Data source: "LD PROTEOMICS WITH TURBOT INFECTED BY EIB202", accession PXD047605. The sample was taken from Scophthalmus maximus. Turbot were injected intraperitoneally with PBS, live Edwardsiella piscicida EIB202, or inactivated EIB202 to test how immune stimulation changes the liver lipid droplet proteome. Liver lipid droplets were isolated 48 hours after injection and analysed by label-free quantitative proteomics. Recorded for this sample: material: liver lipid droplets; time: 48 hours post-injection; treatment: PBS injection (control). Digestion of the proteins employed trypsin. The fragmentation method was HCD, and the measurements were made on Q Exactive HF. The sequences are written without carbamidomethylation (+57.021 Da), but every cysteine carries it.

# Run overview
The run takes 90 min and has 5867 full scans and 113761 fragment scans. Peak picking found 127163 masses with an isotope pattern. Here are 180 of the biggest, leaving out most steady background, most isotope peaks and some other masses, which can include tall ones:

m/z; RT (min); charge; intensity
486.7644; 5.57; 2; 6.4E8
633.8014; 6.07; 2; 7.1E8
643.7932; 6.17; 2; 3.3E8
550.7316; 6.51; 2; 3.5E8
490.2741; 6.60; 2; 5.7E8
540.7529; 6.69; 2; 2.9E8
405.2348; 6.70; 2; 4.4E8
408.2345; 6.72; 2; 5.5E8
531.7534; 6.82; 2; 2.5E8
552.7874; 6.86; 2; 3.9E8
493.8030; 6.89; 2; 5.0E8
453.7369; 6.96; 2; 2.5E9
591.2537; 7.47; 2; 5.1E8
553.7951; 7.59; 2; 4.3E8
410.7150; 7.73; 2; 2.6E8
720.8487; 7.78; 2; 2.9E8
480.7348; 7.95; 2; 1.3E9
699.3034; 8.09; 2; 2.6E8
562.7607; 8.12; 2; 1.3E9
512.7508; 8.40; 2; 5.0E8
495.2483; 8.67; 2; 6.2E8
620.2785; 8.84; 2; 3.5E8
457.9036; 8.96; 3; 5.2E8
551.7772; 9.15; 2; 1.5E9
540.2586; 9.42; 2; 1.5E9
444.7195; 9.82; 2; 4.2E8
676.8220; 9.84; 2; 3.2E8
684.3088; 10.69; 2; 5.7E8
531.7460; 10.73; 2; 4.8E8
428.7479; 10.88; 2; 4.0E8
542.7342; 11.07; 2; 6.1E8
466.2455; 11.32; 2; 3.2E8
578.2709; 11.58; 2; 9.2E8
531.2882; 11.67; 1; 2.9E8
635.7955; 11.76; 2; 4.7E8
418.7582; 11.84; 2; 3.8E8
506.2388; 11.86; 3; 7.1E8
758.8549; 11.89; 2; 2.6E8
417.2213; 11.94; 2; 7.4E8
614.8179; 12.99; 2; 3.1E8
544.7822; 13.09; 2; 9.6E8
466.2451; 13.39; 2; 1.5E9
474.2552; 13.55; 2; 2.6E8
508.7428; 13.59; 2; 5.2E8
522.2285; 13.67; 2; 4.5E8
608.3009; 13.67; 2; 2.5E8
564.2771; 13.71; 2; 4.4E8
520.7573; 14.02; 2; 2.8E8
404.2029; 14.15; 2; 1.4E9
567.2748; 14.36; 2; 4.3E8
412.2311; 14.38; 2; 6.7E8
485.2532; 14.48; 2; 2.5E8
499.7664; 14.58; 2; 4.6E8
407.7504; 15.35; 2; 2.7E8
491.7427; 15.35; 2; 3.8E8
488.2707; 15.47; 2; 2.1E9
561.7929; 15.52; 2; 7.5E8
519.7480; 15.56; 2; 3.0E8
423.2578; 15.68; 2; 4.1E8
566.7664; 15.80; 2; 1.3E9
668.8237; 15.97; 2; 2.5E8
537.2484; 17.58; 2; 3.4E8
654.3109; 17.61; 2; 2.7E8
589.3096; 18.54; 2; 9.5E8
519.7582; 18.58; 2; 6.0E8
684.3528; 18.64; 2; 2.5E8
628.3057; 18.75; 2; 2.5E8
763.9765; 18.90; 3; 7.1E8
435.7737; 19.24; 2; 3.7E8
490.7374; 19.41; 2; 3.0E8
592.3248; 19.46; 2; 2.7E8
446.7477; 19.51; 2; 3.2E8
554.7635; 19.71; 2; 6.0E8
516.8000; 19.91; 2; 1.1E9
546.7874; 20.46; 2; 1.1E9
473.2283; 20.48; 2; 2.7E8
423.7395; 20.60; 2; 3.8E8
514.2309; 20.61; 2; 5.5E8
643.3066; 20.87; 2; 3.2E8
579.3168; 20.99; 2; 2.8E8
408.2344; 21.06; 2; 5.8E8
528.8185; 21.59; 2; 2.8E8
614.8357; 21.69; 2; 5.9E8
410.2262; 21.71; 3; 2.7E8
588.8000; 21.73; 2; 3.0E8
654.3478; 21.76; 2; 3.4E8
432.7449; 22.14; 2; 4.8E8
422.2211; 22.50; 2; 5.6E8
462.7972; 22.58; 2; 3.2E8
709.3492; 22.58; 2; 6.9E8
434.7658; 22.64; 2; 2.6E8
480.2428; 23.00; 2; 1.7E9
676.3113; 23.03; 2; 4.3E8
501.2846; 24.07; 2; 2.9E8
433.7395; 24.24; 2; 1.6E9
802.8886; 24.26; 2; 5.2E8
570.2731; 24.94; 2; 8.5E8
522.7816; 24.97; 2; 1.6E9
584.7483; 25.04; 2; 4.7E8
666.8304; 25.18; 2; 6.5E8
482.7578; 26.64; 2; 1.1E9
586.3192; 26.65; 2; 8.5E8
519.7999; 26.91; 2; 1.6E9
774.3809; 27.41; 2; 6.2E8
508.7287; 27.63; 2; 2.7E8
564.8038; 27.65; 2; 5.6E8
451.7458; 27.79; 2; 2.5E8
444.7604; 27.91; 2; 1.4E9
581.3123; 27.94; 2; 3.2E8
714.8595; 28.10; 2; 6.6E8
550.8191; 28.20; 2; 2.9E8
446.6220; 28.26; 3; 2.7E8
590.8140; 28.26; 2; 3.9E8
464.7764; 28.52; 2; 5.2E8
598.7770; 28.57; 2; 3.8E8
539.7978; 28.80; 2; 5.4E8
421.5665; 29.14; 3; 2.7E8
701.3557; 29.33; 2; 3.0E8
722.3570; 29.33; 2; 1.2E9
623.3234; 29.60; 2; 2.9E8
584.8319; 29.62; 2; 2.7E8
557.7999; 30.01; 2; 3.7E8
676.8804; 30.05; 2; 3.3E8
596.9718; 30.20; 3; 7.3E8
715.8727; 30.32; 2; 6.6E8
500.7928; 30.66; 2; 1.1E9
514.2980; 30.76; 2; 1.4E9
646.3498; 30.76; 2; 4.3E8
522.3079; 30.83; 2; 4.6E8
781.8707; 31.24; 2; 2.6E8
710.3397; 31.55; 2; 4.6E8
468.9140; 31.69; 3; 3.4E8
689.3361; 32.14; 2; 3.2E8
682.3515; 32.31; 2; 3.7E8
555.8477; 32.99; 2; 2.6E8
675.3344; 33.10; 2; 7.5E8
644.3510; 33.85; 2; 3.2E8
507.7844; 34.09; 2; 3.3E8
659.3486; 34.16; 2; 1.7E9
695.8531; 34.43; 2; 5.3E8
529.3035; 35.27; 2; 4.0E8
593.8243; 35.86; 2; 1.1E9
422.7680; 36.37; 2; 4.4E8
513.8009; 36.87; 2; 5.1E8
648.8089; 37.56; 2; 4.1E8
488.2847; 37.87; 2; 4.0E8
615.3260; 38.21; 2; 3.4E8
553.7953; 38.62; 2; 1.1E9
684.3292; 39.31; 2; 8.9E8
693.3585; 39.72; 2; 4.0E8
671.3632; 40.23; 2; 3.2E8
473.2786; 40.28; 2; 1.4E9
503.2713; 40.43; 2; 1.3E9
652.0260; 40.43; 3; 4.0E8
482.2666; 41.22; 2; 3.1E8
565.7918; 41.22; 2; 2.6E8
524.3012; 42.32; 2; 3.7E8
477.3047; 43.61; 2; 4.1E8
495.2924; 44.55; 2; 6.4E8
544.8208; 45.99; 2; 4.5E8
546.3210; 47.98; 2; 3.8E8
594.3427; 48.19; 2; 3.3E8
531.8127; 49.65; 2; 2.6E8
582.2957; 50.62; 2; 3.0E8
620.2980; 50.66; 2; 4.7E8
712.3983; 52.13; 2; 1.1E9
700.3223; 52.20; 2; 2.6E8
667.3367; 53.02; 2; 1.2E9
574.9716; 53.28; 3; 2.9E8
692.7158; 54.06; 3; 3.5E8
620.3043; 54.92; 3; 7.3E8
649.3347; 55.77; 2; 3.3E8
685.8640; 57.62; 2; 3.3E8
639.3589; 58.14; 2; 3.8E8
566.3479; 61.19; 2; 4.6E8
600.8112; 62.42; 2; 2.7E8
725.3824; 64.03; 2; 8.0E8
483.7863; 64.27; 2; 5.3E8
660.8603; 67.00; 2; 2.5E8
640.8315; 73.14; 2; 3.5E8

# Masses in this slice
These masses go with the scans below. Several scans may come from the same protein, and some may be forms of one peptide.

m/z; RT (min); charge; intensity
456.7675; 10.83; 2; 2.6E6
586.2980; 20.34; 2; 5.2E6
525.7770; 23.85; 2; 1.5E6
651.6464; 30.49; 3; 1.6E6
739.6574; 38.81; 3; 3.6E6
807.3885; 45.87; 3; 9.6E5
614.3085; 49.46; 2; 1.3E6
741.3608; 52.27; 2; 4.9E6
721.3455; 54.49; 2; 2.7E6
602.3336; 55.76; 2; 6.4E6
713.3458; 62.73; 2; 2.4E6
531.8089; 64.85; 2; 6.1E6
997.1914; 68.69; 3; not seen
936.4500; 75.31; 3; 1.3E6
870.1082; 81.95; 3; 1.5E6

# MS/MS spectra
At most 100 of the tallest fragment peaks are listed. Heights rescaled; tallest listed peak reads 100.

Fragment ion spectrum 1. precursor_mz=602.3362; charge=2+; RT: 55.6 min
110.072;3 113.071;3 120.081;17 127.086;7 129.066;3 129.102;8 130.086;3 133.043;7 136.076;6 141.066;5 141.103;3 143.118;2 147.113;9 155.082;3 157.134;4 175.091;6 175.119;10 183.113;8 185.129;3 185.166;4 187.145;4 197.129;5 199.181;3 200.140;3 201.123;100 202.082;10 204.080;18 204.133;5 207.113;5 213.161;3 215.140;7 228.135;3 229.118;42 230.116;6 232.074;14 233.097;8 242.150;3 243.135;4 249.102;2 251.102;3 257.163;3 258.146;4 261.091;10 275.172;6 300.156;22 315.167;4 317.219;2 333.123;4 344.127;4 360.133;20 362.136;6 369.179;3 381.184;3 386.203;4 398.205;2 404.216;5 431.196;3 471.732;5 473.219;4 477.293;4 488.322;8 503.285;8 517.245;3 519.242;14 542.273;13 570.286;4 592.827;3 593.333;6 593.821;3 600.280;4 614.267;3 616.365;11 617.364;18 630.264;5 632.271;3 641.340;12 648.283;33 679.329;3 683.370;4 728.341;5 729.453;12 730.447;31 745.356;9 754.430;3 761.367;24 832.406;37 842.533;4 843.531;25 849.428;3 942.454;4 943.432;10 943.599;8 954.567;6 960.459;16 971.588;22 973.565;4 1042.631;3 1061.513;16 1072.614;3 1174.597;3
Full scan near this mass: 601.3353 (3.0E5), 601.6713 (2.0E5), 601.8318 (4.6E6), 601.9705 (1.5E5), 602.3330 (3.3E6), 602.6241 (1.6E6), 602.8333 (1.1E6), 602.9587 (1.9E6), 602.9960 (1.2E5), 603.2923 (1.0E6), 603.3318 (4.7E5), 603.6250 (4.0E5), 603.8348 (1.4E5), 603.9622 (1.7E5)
Matches:
1) METLILGELGK (highly likely, 90%)
From: DNA polymerase (F2P81_014162, A0A6A4SG15)
Fragment annotation:
y1-18: 129.102
y1-17: 130.086
y1: 147.113
y2: 204.133
a2: 233.097
b2: 261.091
y3: 317.219
b3-18: 344.127
b3: 362.136
y5: 503.285
b5-18: 570.286
parent-18^2: 593.333
parent-17^2: 593.821
y6: 616.365
b6-18: 683.370
y7: 729.453
y8: 842.533
y9: 943.599
y10: 1072.614
Likely also present: DLAMSNLTQAIEDEQK, 3+, precursor 602.62. Ions: b2 229.118, y2 275.172, b3 300.156, y3 404.216, b4 431.196, y4 519.242, b6 632.271, y5 648.283, b7 745.356, y6 761.367, y7 832.406, y8 960.459, y9 1061.513, y10 1174.597

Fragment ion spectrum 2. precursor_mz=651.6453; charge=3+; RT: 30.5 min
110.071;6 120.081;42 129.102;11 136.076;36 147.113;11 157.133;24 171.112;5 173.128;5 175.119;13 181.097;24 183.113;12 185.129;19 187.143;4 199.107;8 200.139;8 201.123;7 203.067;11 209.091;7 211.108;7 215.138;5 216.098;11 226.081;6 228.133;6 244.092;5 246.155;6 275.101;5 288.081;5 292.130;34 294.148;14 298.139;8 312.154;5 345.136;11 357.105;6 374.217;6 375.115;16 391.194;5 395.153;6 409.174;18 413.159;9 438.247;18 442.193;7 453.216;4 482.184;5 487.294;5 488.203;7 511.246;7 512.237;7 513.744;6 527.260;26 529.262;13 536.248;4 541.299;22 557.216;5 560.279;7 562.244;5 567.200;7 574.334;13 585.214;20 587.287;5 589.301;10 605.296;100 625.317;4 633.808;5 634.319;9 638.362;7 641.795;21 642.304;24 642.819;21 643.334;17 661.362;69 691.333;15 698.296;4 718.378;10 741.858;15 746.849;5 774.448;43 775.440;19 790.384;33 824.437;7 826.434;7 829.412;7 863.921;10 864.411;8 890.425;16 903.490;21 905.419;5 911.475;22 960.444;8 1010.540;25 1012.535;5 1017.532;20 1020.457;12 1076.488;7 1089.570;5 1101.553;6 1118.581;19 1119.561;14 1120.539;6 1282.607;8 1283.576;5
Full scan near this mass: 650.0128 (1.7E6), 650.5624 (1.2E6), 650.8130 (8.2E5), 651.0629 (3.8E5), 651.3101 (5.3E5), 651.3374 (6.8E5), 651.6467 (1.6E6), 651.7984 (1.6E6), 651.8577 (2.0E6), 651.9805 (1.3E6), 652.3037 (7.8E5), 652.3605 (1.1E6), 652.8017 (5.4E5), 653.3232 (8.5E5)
Matches:
1) EPFPTVYVDSQKEEER (almost certain, 99%)
From: Asparagine--tRNA ligase, cytoplasmic (NARS1, A0A8D3DN23)
Fragment annotation:
Imm-F: 120.081
Imm-Y: 136.076
y1: 175.119
a2: 199.107
b2-18: 209.091
y7^2: 453.216
y13^3: 527.260
y4: 562.244
y10^2: 641.795
y11^2: 691.333
y12^2: 741.858
y13^2: 790.384
y14^2: 863.921
y7: 905.419
y8: 1020.457
y10: 1282.607
Likely also present: ALTNEISSLQAR, 2+, precursor 651.85. Ions: b2 185.129, y2 246.155, y3 374.217, b5 529.262, y5 574.334, y6 661.362, y7 774.448, y8 903.490, y9 1017.532, y10 1118.581

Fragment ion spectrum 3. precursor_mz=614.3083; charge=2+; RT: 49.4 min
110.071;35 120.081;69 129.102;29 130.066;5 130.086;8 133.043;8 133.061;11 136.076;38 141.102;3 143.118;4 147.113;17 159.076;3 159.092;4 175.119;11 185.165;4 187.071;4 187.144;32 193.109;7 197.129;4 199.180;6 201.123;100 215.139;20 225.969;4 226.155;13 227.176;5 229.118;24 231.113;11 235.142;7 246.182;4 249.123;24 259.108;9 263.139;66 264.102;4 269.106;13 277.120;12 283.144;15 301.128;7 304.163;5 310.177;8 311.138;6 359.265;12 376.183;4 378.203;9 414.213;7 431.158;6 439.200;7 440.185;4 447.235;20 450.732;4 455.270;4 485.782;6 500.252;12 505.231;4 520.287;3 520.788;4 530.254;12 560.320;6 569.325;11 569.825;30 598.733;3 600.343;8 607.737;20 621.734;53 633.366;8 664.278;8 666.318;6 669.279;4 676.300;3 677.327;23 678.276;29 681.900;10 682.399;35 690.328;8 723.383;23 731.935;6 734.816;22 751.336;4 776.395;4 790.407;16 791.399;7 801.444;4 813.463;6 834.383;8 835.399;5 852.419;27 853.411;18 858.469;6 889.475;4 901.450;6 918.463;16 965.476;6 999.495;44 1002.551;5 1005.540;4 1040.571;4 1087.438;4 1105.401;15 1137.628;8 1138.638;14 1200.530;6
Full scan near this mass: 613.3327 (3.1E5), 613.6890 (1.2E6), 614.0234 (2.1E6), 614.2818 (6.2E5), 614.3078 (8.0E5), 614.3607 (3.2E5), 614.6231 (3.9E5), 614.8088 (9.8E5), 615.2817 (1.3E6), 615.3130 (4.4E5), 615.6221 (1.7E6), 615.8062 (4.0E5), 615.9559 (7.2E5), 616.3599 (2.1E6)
Matches:
1) DIFEYIHYK (almost certain, 99%)
From: DNA polymerase (F2P81_014162, A0A6A4SG15)
Fragment annotation:
Imm-H: 110.071
Imm-F: 120.081
y1-18: 129.102
y1-17: 130.086
Imm-Y: 136.076
y1: 147.113
a2: 201.123
b2: 229.118
y2: 310.177
b3: 376.183
internal YIH: 414.213
internal FEY: 440.185
y3: 447.235
y7^2: 500.252
b4: 505.231
y4: 560.320
y5: 723.383
y6-17: 835.399
y6: 852.419
y7: 999.495

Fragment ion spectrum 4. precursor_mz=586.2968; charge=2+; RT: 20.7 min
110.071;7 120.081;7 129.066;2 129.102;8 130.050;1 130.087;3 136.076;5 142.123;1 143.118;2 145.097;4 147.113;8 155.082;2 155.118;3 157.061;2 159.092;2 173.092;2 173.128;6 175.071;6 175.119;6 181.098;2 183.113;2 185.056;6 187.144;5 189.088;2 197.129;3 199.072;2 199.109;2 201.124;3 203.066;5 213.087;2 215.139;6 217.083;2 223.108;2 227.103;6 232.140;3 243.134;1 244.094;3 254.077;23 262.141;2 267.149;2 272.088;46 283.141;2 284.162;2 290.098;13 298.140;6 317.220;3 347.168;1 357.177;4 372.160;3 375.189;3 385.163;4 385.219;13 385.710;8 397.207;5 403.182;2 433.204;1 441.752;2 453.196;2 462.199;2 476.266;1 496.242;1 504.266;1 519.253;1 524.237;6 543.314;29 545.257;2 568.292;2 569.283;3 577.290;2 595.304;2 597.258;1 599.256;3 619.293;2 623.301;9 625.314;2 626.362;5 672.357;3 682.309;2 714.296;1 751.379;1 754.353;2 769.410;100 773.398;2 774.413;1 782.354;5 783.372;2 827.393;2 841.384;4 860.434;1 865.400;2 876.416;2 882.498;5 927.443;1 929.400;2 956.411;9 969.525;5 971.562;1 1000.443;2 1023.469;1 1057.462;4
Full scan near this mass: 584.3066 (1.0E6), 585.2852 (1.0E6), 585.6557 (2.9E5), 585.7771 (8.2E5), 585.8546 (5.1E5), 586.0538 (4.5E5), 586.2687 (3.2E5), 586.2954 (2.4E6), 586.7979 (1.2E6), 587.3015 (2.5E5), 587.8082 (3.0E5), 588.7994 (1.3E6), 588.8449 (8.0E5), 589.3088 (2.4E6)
Matches:
1) DSSLPEPEAVK (almost certain, 99%)
From: Asparagine--tRNA ligase, cytoplasmic (NARS1, A0A8D3DN23)
Fragment annotation:
y1-18: 129.102
y1-17: 130.087
y1: 147.113
internal SL-28: 173.128
a2: 175.071
internal SL-18: 183.113
b2-18: 185.056
internal PE-28: 199.109
internal SL: 201.124
b2: 203.066
internal PE: 227.103
b3-18: 272.088
b3: 290.098
internal PEA: 298.140
y3: 317.220
a4: 375.189
internal PEAV: 397.207
b4: 403.182
y8^2: 441.752
internal PEPE: 453.196
y9-18^2: 476.266
internal PEPEA: 524.237
y5: 543.314
parent-18^2: 577.290
internal PEPEAV: 623.301
y6: 672.357
y7: 769.410
y8: 882.498
y9: 969.525

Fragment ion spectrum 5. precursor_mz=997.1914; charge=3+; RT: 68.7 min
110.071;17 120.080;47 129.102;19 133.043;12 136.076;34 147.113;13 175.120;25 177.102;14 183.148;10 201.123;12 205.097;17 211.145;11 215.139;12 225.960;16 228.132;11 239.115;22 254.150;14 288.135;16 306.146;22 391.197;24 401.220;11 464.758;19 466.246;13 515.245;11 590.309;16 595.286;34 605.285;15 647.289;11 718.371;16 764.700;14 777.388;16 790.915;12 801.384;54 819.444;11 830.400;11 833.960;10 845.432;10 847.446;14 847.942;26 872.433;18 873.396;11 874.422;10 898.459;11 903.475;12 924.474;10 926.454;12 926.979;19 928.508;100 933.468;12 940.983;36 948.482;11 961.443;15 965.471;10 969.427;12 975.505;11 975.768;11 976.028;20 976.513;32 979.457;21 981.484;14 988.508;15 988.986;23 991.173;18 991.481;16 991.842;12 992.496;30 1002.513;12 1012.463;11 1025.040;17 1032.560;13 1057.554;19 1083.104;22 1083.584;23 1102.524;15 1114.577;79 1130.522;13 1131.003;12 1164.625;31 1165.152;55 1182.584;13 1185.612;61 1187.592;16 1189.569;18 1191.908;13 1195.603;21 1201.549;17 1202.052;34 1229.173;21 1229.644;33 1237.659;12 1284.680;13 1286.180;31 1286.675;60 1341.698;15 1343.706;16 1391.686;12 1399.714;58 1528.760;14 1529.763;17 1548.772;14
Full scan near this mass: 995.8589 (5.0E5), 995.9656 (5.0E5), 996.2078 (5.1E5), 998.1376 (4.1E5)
Matches:
1) GFTLNEYTIRPVGVTGVAGEPLLVDSER (almost certain, 99%)
From: DNA polymerase (F2P81_014162, A0A6A4SG15)
Fragment annotation:
Imm-F: 120.080
Imm-Y: 136.076
y1: 175.120
a2: 177.102
b2: 205.097
internal GVA: 228.132
internal PVG: 254.150
b3-18: 288.135
b3: 306.146
y3: 391.197
b4-18: 401.220
y8^2: 464.758
y5: 605.285
y6: 718.371
y16-18^2: 790.915
y8: 928.508
y19^2: 976.028
parent-18^3: 991.173
y20^2: 1032.560
y9: 1057.554
y21^2: 1083.104
y10: 1114.577
y22^2: 1164.625
y11: 1185.612
b10: 1195.603
y23^2: 1229.173
y12: 1284.680
y24^2: 1286.180
y24^2 iso1: 1286.675
y13: 1341.698
b26^2: 1343.706
b27-17^2: 1399.714

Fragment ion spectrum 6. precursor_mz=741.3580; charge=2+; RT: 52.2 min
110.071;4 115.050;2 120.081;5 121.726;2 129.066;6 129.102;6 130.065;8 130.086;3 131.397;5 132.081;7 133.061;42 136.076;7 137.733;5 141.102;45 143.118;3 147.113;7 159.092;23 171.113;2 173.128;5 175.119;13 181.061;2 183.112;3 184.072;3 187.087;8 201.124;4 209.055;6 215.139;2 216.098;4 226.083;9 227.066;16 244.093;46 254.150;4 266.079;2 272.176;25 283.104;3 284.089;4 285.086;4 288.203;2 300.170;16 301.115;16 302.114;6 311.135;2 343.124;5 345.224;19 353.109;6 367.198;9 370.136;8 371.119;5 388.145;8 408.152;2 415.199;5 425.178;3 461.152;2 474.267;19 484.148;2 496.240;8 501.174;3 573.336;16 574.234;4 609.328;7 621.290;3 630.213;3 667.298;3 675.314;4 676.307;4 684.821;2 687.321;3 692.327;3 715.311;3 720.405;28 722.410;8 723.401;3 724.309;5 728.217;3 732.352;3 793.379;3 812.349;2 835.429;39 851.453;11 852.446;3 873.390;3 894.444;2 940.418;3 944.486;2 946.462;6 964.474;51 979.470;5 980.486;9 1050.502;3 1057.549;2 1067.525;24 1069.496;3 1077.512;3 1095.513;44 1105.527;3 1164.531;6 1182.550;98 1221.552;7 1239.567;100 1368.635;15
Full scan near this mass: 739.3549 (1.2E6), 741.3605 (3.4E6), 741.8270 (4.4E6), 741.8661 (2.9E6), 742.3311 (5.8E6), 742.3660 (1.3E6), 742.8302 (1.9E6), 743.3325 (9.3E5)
Matches:
1) IWDSEELLEGYK (highly likely, 90%)
From: Asparagine--tRNA ligase, cytoplasmic (NARS1, A0A8D3DN23)
Fragment annotation:
y1-18: 129.102
y1-17: 130.086
Imm-Y: 136.076
y1: 147.113
Imm-W: 159.092
a2: 272.176
b2: 300.170
y3: 367.198
b3: 415.199
internal DSEE: 461.152
y4: 496.240
y5: 609.328
y11-17^2: 676.307
y11^2: 684.821
y6: 722.410
parent-18^2: 732.352
y7: 851.453
b7: 873.390
y8: 980.486
y9-17: 1050.502
y9: 1067.525
y10-18: 1164.531
y10: 1182.550
y11: 1368.635
Likely also present: DQGSMEDFVEGLR, 2+, precursor 741.83. Ions: y1 175.119, b2 244.093, y2 288.203, b3 301.115, y3 345.224, b4 388.145, y4 474.267, y5 573.336, y6 720.405, y7 835.429, y8 964.474, y9 1095.513, y11 1239.567

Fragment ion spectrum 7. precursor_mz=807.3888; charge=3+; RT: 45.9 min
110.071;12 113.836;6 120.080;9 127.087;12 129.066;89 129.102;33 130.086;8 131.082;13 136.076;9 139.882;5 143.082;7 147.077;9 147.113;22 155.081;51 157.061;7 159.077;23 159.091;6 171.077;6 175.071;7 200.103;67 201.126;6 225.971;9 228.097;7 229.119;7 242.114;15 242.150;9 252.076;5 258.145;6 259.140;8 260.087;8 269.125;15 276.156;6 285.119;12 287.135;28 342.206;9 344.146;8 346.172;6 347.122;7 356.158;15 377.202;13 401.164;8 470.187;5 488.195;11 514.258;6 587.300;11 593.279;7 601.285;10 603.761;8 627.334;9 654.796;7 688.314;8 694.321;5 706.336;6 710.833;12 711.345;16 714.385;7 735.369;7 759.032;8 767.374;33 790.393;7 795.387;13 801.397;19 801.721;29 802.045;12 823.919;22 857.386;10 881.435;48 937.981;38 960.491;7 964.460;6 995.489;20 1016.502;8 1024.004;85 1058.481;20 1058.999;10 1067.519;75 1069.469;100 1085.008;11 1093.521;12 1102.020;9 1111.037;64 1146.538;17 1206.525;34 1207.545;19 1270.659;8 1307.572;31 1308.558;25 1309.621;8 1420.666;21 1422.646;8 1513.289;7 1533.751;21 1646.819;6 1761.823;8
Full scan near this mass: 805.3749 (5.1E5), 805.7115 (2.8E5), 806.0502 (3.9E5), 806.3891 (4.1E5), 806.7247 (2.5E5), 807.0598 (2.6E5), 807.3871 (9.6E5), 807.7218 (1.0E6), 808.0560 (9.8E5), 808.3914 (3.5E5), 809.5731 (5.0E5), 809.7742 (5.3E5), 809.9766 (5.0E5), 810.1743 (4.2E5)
Matches:
1) GAASSGDIDILLTHPDYTSETEK (almost certain, 99%)
From: DNA polymerase (F2P81_014162, A0A6A4SG15)
Fragment annotation:
Imm-H: 110.071
b2: 129.066
y1-18: 129.102
y1-17: 130.086
internal AS-28: 131.082
Imm-Y: 136.076
internal AA: 143.082
internal SS-28: 147.077
y1: 147.113
internal SS-18: 157.061
internal AS: 159.077
internal SS: 175.071
b3: 200.103
internal DI: 229.119
y2-18: 258.145
a4: 259.140
internal SGD: 260.087
b4-18: 269.125
y2: 276.156
b4: 287.135
internal DID: 344.146
internal SSGD: 347.122
b5-18: 356.158
y3: 377.202
internal GDID: 401.164
y5: 593.279
y10^2: 603.761
y6: 694.321
y12^2: 710.833
y13^2: 767.374
parent-18^3: 801.397
parent-17^3: 801.721
y14^2: 823.919
y7: 857.386
y15^2: 881.435
y16^2: 937.981
y17^2: 995.489
y18^2: 1024.004
y19-17^2: 1058.999
y19^2: 1067.519
y9: 1069.469
y20-18^2: 1102.020
y20^2: 1111.037
y21^2: 1146.538
y10: 1206.525
y11: 1307.572
y12: 1420.666
y13: 1533.751
y14: 1646.819
y15: 1761.823

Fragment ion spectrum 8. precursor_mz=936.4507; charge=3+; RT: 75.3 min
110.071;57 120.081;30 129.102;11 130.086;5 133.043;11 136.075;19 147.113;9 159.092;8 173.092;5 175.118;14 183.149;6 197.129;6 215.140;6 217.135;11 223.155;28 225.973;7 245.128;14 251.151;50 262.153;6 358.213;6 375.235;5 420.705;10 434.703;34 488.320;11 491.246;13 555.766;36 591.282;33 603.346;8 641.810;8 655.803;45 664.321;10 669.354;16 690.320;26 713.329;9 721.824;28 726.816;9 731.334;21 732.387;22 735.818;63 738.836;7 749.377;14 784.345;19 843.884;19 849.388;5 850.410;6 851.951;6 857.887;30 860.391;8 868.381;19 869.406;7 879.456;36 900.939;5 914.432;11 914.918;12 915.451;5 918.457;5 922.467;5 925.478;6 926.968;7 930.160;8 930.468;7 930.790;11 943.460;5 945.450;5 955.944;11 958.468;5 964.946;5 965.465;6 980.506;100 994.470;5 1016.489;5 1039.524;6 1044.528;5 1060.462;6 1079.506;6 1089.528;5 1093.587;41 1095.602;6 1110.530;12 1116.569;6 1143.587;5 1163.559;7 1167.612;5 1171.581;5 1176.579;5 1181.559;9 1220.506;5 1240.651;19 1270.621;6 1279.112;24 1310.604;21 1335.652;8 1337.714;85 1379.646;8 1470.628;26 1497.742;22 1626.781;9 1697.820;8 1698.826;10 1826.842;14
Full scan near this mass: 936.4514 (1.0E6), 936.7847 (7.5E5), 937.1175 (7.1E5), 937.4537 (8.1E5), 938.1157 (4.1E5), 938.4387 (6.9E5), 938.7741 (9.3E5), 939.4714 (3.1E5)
Matches:
1) HLSEYTHIEAECPFITFEDLLSR (almost certain, 99%)
From: Asparagine--tRNA ligase, cytoplasmic (NARS1, A0A8D3DN23)
Fragment annotation:
Imm-H: 110.071
Imm-F: 120.081
Imm-C(cam): 133.043
Imm-Y: 136.075
y1: 175.118
internal IT-18: 197.129
internal IT: 215.140
a2: 223.155
y2-17: 245.128
b2: 251.151
y2: 262.153
y3-17: 358.213
y3: 375.235
b7^2: 434.703
y4: 488.320
b8^2: 491.246
b9^2: 555.766
b10^2: 591.282
y5: 603.346
b11^2: 655.803
y11^2: 669.354
b6-18: 713.329
b12-18^2: 726.816
b6: 731.334
y6: 732.387
b12^2: 735.818
y12^2: 749.377
b13^2: 784.345
b14^2: 857.887
b7: 868.381
y7: 879.456
b15^2: 914.432
b16-18^2: 955.944
b16^2: 964.946
y8: 980.506
y18^2: 1089.528
y9: 1093.587
b9: 1110.530
b10-18: 1163.559
b10: 1181.559
y10: 1240.651
y21^2: 1279.112
b11: 1310.604
y22^2: 1335.652
y11: 1337.714
b12: 1470.628
y12: 1497.742
y13: 1626.781
y14: 1697.820
y14 iso1: 1698.826
y15: 1826.842

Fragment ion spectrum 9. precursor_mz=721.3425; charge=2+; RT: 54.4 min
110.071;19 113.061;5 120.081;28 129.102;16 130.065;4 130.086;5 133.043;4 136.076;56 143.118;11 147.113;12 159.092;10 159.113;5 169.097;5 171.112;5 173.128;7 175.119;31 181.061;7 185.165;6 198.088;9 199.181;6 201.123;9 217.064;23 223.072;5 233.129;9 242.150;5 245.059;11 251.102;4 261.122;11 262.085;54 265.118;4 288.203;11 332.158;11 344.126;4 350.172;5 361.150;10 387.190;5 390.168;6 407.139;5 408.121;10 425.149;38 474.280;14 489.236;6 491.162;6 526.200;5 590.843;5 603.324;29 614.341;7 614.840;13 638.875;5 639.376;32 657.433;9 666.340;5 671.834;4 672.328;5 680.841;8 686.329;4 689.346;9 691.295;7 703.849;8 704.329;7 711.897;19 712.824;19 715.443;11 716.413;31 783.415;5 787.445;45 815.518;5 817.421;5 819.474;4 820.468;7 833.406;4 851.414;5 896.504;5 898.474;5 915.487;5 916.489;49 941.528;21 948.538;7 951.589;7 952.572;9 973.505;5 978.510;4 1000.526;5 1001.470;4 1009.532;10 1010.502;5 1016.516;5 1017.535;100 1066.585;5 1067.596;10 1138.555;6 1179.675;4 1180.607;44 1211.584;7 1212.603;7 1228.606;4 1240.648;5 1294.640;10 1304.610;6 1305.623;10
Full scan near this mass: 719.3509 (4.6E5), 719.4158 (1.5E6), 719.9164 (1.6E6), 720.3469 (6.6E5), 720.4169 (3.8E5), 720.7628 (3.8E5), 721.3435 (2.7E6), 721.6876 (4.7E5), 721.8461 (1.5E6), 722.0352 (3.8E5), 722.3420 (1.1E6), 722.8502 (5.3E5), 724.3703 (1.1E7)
Matches:
1) M[Oxidation]NYTEAIEWLR (almost certain, 99%)
From: Asparagine--tRNA ligase, cytoplasmic (NARS1, A0A8D3DN23)
Fragment annotation:
Imm-Y: 136.076
Imm-W: 159.092
y1: 175.119
b2-64: 198.088
b2-17: 245.059
b2: 262.085
internal YT: 265.118
y2: 288.203
b3-64: 361.150
b3-18: 407.139
b3-17: 408.121
b3: 425.149
y3: 474.280
b4: 526.200
y4: 603.324
parent-64^2: 689.346
parent-17^2: 712.824
y5: 716.413
y6: 787.445
y7-18: 898.474
y7: 916.489
y8: 1017.535
y9: 1180.607
y10: 1294.640

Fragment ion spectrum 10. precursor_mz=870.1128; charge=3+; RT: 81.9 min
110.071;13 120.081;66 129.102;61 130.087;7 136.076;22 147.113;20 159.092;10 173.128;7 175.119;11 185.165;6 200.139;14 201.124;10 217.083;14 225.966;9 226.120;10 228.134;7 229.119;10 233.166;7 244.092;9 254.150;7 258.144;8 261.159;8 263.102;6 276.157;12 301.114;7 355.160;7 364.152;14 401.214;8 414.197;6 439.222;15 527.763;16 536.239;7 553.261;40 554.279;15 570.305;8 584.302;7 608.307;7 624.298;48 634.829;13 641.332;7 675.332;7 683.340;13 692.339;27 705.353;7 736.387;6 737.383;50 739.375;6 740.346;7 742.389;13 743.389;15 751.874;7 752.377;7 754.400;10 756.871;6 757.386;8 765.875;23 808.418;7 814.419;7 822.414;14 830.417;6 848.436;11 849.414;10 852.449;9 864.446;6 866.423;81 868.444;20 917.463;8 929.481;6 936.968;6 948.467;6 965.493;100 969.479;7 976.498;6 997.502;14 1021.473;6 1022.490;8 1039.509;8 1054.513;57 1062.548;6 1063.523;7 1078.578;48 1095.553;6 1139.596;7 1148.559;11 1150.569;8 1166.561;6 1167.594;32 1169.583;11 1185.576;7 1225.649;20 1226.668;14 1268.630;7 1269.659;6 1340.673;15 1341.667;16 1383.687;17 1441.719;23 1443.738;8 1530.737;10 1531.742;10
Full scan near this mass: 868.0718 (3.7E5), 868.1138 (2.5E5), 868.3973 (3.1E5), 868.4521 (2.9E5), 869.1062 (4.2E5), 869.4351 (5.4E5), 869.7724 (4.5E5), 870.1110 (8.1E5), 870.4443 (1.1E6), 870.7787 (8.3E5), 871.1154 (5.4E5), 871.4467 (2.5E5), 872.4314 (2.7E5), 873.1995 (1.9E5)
Matches:
1) KAPQESLNEGITDFLVELANYEK (almost certain, 99%)
From: DNA polymerase (F2P81_014162, A0A6A4SG15)
Fragment annotation:
Imm-F: 120.081
y1-18: 129.102
y1-17: 130.087
Imm-Y: 136.076
y1: 147.113
internal SL-28: 173.128
b2: 200.139
internal SL: 201.124
internal ES: 217.083
internal PQ: 226.120
internal LN: 228.134
internal VE: 229.119
internal FL-28: 233.166
internal NE: 244.092
y2-18: 258.144
internal FL: 261.159
internal DF: 263.102
y2: 276.157
internal NEG: 301.114
internal PQE: 355.160
internal TDF: 364.152
internal LNEG: 414.197
y3: 439.222
b10^2: 527.763
y4-17: 536.239
y4: 553.261
b11^2: 584.302
y5: 624.298
b12^2: 634.829
b6: 641.332
b13-18^2: 683.340
b13^2: 692.339
b7-18: 736.387
y6: 737.383
b7: 754.400
b14-18^2: 756.871
b14^2: 765.875
b15^2: 822.414
parent-17^3: 864.446
y7: 866.423
b8: 868.444
y8-17: 948.467
y8: 965.493
b9: 997.502
b10: 1054.513
y9: 1078.578
b11-17: 1150.569
b11: 1167.594
y10: 1225.649
b12: 1268.630
y11: 1340.673
y11 iso1: 1341.667
b13: 1383.687
y12: 1441.719
b14: 1530.737
b14 iso1: 1531.742

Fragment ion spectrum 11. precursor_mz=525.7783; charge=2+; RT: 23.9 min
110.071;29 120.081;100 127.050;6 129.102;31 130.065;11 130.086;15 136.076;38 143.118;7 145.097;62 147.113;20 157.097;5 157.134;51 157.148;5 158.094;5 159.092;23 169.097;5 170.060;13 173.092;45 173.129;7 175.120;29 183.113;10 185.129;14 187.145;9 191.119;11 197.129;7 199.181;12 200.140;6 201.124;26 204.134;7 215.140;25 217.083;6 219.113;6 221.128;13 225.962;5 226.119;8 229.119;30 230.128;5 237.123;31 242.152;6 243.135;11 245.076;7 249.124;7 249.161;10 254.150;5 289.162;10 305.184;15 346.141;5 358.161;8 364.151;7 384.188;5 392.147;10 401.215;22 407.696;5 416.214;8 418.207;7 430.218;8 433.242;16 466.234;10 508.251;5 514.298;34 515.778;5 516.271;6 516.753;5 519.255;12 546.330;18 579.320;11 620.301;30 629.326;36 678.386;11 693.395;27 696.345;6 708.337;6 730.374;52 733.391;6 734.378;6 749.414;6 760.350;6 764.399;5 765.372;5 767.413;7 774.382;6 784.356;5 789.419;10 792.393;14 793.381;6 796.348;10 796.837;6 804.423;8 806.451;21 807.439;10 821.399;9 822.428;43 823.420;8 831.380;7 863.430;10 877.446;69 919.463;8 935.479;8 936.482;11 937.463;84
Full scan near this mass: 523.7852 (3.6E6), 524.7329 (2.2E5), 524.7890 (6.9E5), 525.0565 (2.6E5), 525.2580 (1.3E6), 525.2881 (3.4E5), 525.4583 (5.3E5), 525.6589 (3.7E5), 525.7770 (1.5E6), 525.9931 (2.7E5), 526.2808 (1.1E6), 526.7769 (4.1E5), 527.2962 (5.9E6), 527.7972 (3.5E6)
Matches:
1) IDEFLQTGK (almost certain, 99%)
From: DNA polymerase (F2P81_014162, A0A6A4SG15)
Fragment annotation:
Imm-F: 120.081
y1-18: 129.102
y1-17: 130.086
y1: 147.113
a2: 201.124
y2: 204.134
b2: 229.119
y3: 305.184
b3: 358.161
internal DEF: 392.147
y4-17: 416.214
y4: 433.242
y5: 546.330
y6: 693.395
y7-18: 804.423
y8-18: 919.463
y8: 937.463

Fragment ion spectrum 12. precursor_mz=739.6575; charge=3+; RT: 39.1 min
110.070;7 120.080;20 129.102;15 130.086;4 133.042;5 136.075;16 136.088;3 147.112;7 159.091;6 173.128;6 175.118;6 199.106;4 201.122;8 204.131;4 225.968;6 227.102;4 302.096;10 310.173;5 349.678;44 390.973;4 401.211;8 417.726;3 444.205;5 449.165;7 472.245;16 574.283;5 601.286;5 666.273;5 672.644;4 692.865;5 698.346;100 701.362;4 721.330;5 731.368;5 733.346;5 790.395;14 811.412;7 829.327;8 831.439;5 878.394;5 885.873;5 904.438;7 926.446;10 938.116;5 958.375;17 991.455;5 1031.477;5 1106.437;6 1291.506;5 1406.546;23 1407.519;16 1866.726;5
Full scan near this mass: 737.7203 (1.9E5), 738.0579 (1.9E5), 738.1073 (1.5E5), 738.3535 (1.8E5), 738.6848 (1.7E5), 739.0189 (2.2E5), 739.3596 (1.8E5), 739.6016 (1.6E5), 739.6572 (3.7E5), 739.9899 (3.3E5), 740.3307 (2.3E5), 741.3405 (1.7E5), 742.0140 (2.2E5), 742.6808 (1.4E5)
Matches:
1) KDDGSYYEFGEDIPEAPER (almost certain, 99%)
From: Asparagine--tRNA ligase, cytoplasmic (NARS1, A0A8D3DN23)
Fragment annotation:
Imm-F: 120.080
Imm-Y: 136.075
y1: 175.118
b2-17: 227.102
internal GED: 302.096
y6^2: 349.678
y3: 401.211
internal FGED: 449.165
y4: 472.245
y5: 601.286
b6: 666.273
y6: 698.346
b7: 829.327
y8: 926.446
b8: 958.375
b11: 1291.506
b12: 1406.546

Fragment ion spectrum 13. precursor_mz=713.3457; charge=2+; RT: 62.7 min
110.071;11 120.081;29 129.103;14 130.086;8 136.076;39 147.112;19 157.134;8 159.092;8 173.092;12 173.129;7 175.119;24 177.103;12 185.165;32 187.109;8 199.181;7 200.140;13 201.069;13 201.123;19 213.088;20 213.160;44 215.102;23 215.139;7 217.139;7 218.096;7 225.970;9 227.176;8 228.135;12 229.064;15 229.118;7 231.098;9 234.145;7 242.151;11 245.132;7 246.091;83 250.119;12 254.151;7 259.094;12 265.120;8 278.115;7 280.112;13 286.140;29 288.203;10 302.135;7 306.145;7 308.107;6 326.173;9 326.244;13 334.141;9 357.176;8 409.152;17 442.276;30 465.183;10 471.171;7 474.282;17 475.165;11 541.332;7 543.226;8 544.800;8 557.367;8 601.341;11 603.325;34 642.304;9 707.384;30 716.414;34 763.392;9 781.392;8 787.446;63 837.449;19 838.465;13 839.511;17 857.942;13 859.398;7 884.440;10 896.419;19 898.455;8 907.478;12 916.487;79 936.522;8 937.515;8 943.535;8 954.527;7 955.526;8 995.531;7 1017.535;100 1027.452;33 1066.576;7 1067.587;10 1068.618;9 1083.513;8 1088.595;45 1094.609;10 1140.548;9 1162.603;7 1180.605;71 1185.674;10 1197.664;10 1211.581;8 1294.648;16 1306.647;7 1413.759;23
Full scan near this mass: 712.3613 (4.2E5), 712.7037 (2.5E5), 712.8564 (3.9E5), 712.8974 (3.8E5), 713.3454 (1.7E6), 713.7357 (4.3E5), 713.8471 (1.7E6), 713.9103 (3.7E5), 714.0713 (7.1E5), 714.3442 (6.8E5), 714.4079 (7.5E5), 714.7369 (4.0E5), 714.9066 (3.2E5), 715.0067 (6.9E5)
Against scan 9, the neutral mass is about 15.99 Da lighter. Shared peaks include that scan's y3, y4, y5, y6, y7, y8, y9 and y10. Moved by the same mass: scan 9's b2 to 246.091, b3 to 409.152.
Matches:
1) MNYTEAIEWLR (almost certain, 99%)
From: Asparagine--tRNA ligase, cytoplasmic (NARS1, A0A8D3DN23)
Fragment annotation:
Imm-Y: 136.076
Imm-W: 159.092
y1: 175.119
a2: 218.096
b2-17: 229.064
b2: 246.091
y2: 288.203
internal TEA: 302.135
b3: 409.152
y3: 474.282
y4: 603.325
y5: 716.414
y6: 787.446
y7: 916.487
y8: 1017.535
y9: 1180.605
y10: 1294.648
Likely also present: VLIVTAEPDLPYMRPPLSK, 3+, precursor 713.73. Ions: y1 147.112, b2 213.160, y2 234.145, b3 326.244, y5 541.332, y9 1088.595, y12 1413.759

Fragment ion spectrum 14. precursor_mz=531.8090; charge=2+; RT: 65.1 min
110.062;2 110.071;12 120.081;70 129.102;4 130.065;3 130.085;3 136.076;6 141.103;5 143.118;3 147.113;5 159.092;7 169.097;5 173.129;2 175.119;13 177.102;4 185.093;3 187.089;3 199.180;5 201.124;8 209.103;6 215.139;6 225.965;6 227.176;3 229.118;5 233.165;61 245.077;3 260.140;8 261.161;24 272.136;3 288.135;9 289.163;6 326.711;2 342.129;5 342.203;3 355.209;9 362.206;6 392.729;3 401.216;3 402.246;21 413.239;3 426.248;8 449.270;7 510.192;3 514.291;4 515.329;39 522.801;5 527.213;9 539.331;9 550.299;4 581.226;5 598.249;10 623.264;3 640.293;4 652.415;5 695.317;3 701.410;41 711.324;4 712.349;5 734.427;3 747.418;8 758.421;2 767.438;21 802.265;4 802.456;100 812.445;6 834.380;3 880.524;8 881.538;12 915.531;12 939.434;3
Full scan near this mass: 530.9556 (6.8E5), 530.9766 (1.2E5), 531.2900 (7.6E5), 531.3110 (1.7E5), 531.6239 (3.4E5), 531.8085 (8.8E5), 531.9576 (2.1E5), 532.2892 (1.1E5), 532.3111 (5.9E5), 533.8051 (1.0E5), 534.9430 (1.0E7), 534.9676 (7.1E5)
Matches:
1) FLTWLLNR (almost certain, 99%)
From: Asparagine--tRNA ligase, cytoplasmic (NARS1, A0A8D3DN23)
Fragment annotation:
Imm-F: 120.081
Imm-W: 159.092
y1: 175.119
internal LL-28: 199.180
internal LT: 215.139
internal LL: 227.176
a2: 233.165
internal TW-28: 260.140
b2: 261.161
y2-17: 272.136
internal TW: 288.135
y2: 289.163
b3: 362.206
y6-18^2: 392.729
internal LTW: 401.216
y3: 402.246
y7-18^2: 449.270
y4: 515.329
parent-18^2: 522.801
y5: 701.410
y6: 802.456
y7: 915.531
Likely also present: APDENALIDLLAHAK, 3+, precursor 530.95. Ions: y1 147.113, b2 169.097, y3 355.209, y4 426.248, y5 539.331, b6 598.249, y6 652.415, y7 767.438, y8 880.524

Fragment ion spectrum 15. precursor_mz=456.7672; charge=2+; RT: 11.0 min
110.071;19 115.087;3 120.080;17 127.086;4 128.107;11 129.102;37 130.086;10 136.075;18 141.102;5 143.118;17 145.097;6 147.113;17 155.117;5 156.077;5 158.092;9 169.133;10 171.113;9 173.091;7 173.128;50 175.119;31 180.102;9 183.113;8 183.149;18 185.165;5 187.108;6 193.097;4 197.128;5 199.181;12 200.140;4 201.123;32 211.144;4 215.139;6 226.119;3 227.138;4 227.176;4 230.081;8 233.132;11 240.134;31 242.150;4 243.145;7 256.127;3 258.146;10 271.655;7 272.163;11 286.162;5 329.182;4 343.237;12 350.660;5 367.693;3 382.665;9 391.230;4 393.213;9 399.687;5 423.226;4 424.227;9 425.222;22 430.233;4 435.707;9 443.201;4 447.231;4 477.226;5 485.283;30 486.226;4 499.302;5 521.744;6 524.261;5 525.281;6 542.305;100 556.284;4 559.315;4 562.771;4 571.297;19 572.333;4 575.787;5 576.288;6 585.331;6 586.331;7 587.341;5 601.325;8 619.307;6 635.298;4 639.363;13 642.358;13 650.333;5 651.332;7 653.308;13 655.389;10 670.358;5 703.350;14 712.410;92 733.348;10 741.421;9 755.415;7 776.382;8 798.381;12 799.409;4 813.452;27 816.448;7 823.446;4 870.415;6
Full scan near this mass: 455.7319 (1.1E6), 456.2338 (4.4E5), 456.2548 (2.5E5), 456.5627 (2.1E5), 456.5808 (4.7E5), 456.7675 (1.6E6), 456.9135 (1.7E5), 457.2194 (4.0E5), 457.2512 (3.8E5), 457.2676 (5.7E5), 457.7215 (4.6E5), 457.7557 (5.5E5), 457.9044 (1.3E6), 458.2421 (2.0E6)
Matches:
1) VTGIGPAAAR (almost certain, 99%)
From: DNA polymerase (F2P81_014162, A0A6A4SG15)
Fragment annotation:
internal GI-28: 143.118
y1-17: 158.092
internal GI: 171.113
a2: 173.128
y1: 175.119
b2-18: 183.113
b2: 201.123
internal GPA: 226.119
b3-18: 240.134
y5^2: 243.145
b3: 258.146
y6^2: 271.655
internal TGIG: 329.182
y5: 485.283
y6-17: 525.281
y6: 542.305
y7: 655.389
y8: 712.410
y9: 813.452

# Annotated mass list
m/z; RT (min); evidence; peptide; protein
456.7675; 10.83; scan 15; VTGIGPAAAR; DNA polymerase (A0A6A4SG15)
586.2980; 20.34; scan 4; DSSLPEPEAVK; NARS1
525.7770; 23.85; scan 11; IDEFLQTGK; DNA polymerase (A0A6A4SG15)
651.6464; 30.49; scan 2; EPFPTVYVDSQKEEER; NARS1
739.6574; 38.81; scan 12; KDDGSYYEFGEDIPEAPER; NARS1
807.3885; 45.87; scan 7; GAASSGDIDILLTHPDYTSETEK; DNA polymerase (A0A6A4SG15)
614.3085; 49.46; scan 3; DIFEYIHYK; DNA polymerase (A0A6A4SG15)
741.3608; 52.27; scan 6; IWDSEELLEGYK; NARS1
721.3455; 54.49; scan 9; M[Oxidation]NYTEAIEWLR; NARS1
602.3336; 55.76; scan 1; METLILGELGK; DNA polymerase (A0A6A4SG15)
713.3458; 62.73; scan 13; MNYTEAIEWLR; NARS1
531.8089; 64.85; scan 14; FLTWLLNR; NARS1
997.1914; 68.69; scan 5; GFTLNEYTIRPVGVTGVAGEPLLVDSER; DNA polymerase (A0A6A4SG15)
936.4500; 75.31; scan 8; HLSEYTHIEAECPFITFEDLLSR; NARS1
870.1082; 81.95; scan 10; KAPQESLNEGITDFLVELANYEK; DNA polymerase (A0A6A4SG15)

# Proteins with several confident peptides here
- Scans 1, 3, 5, 7, 10, 11 and 15: 7 peptides of DNA polymerase (F2P81_014162, A0A6A4SG15). These scans cover residues 71-93, 139-147, 169-178, 224-234, 250-272 and 357-393 of its 402 residues.
- Scans 2, 4, 6, 8, 9, 12, 13 and 14: 7 peptides of Asparagine--tRNA ligase, cytoplasmic (NARS1, A0A8D3DN23). These scans cover residues 86-101, 153-163, 378-400, 438-448, 454-472, 526-537 and 570-577 of its 595 residues.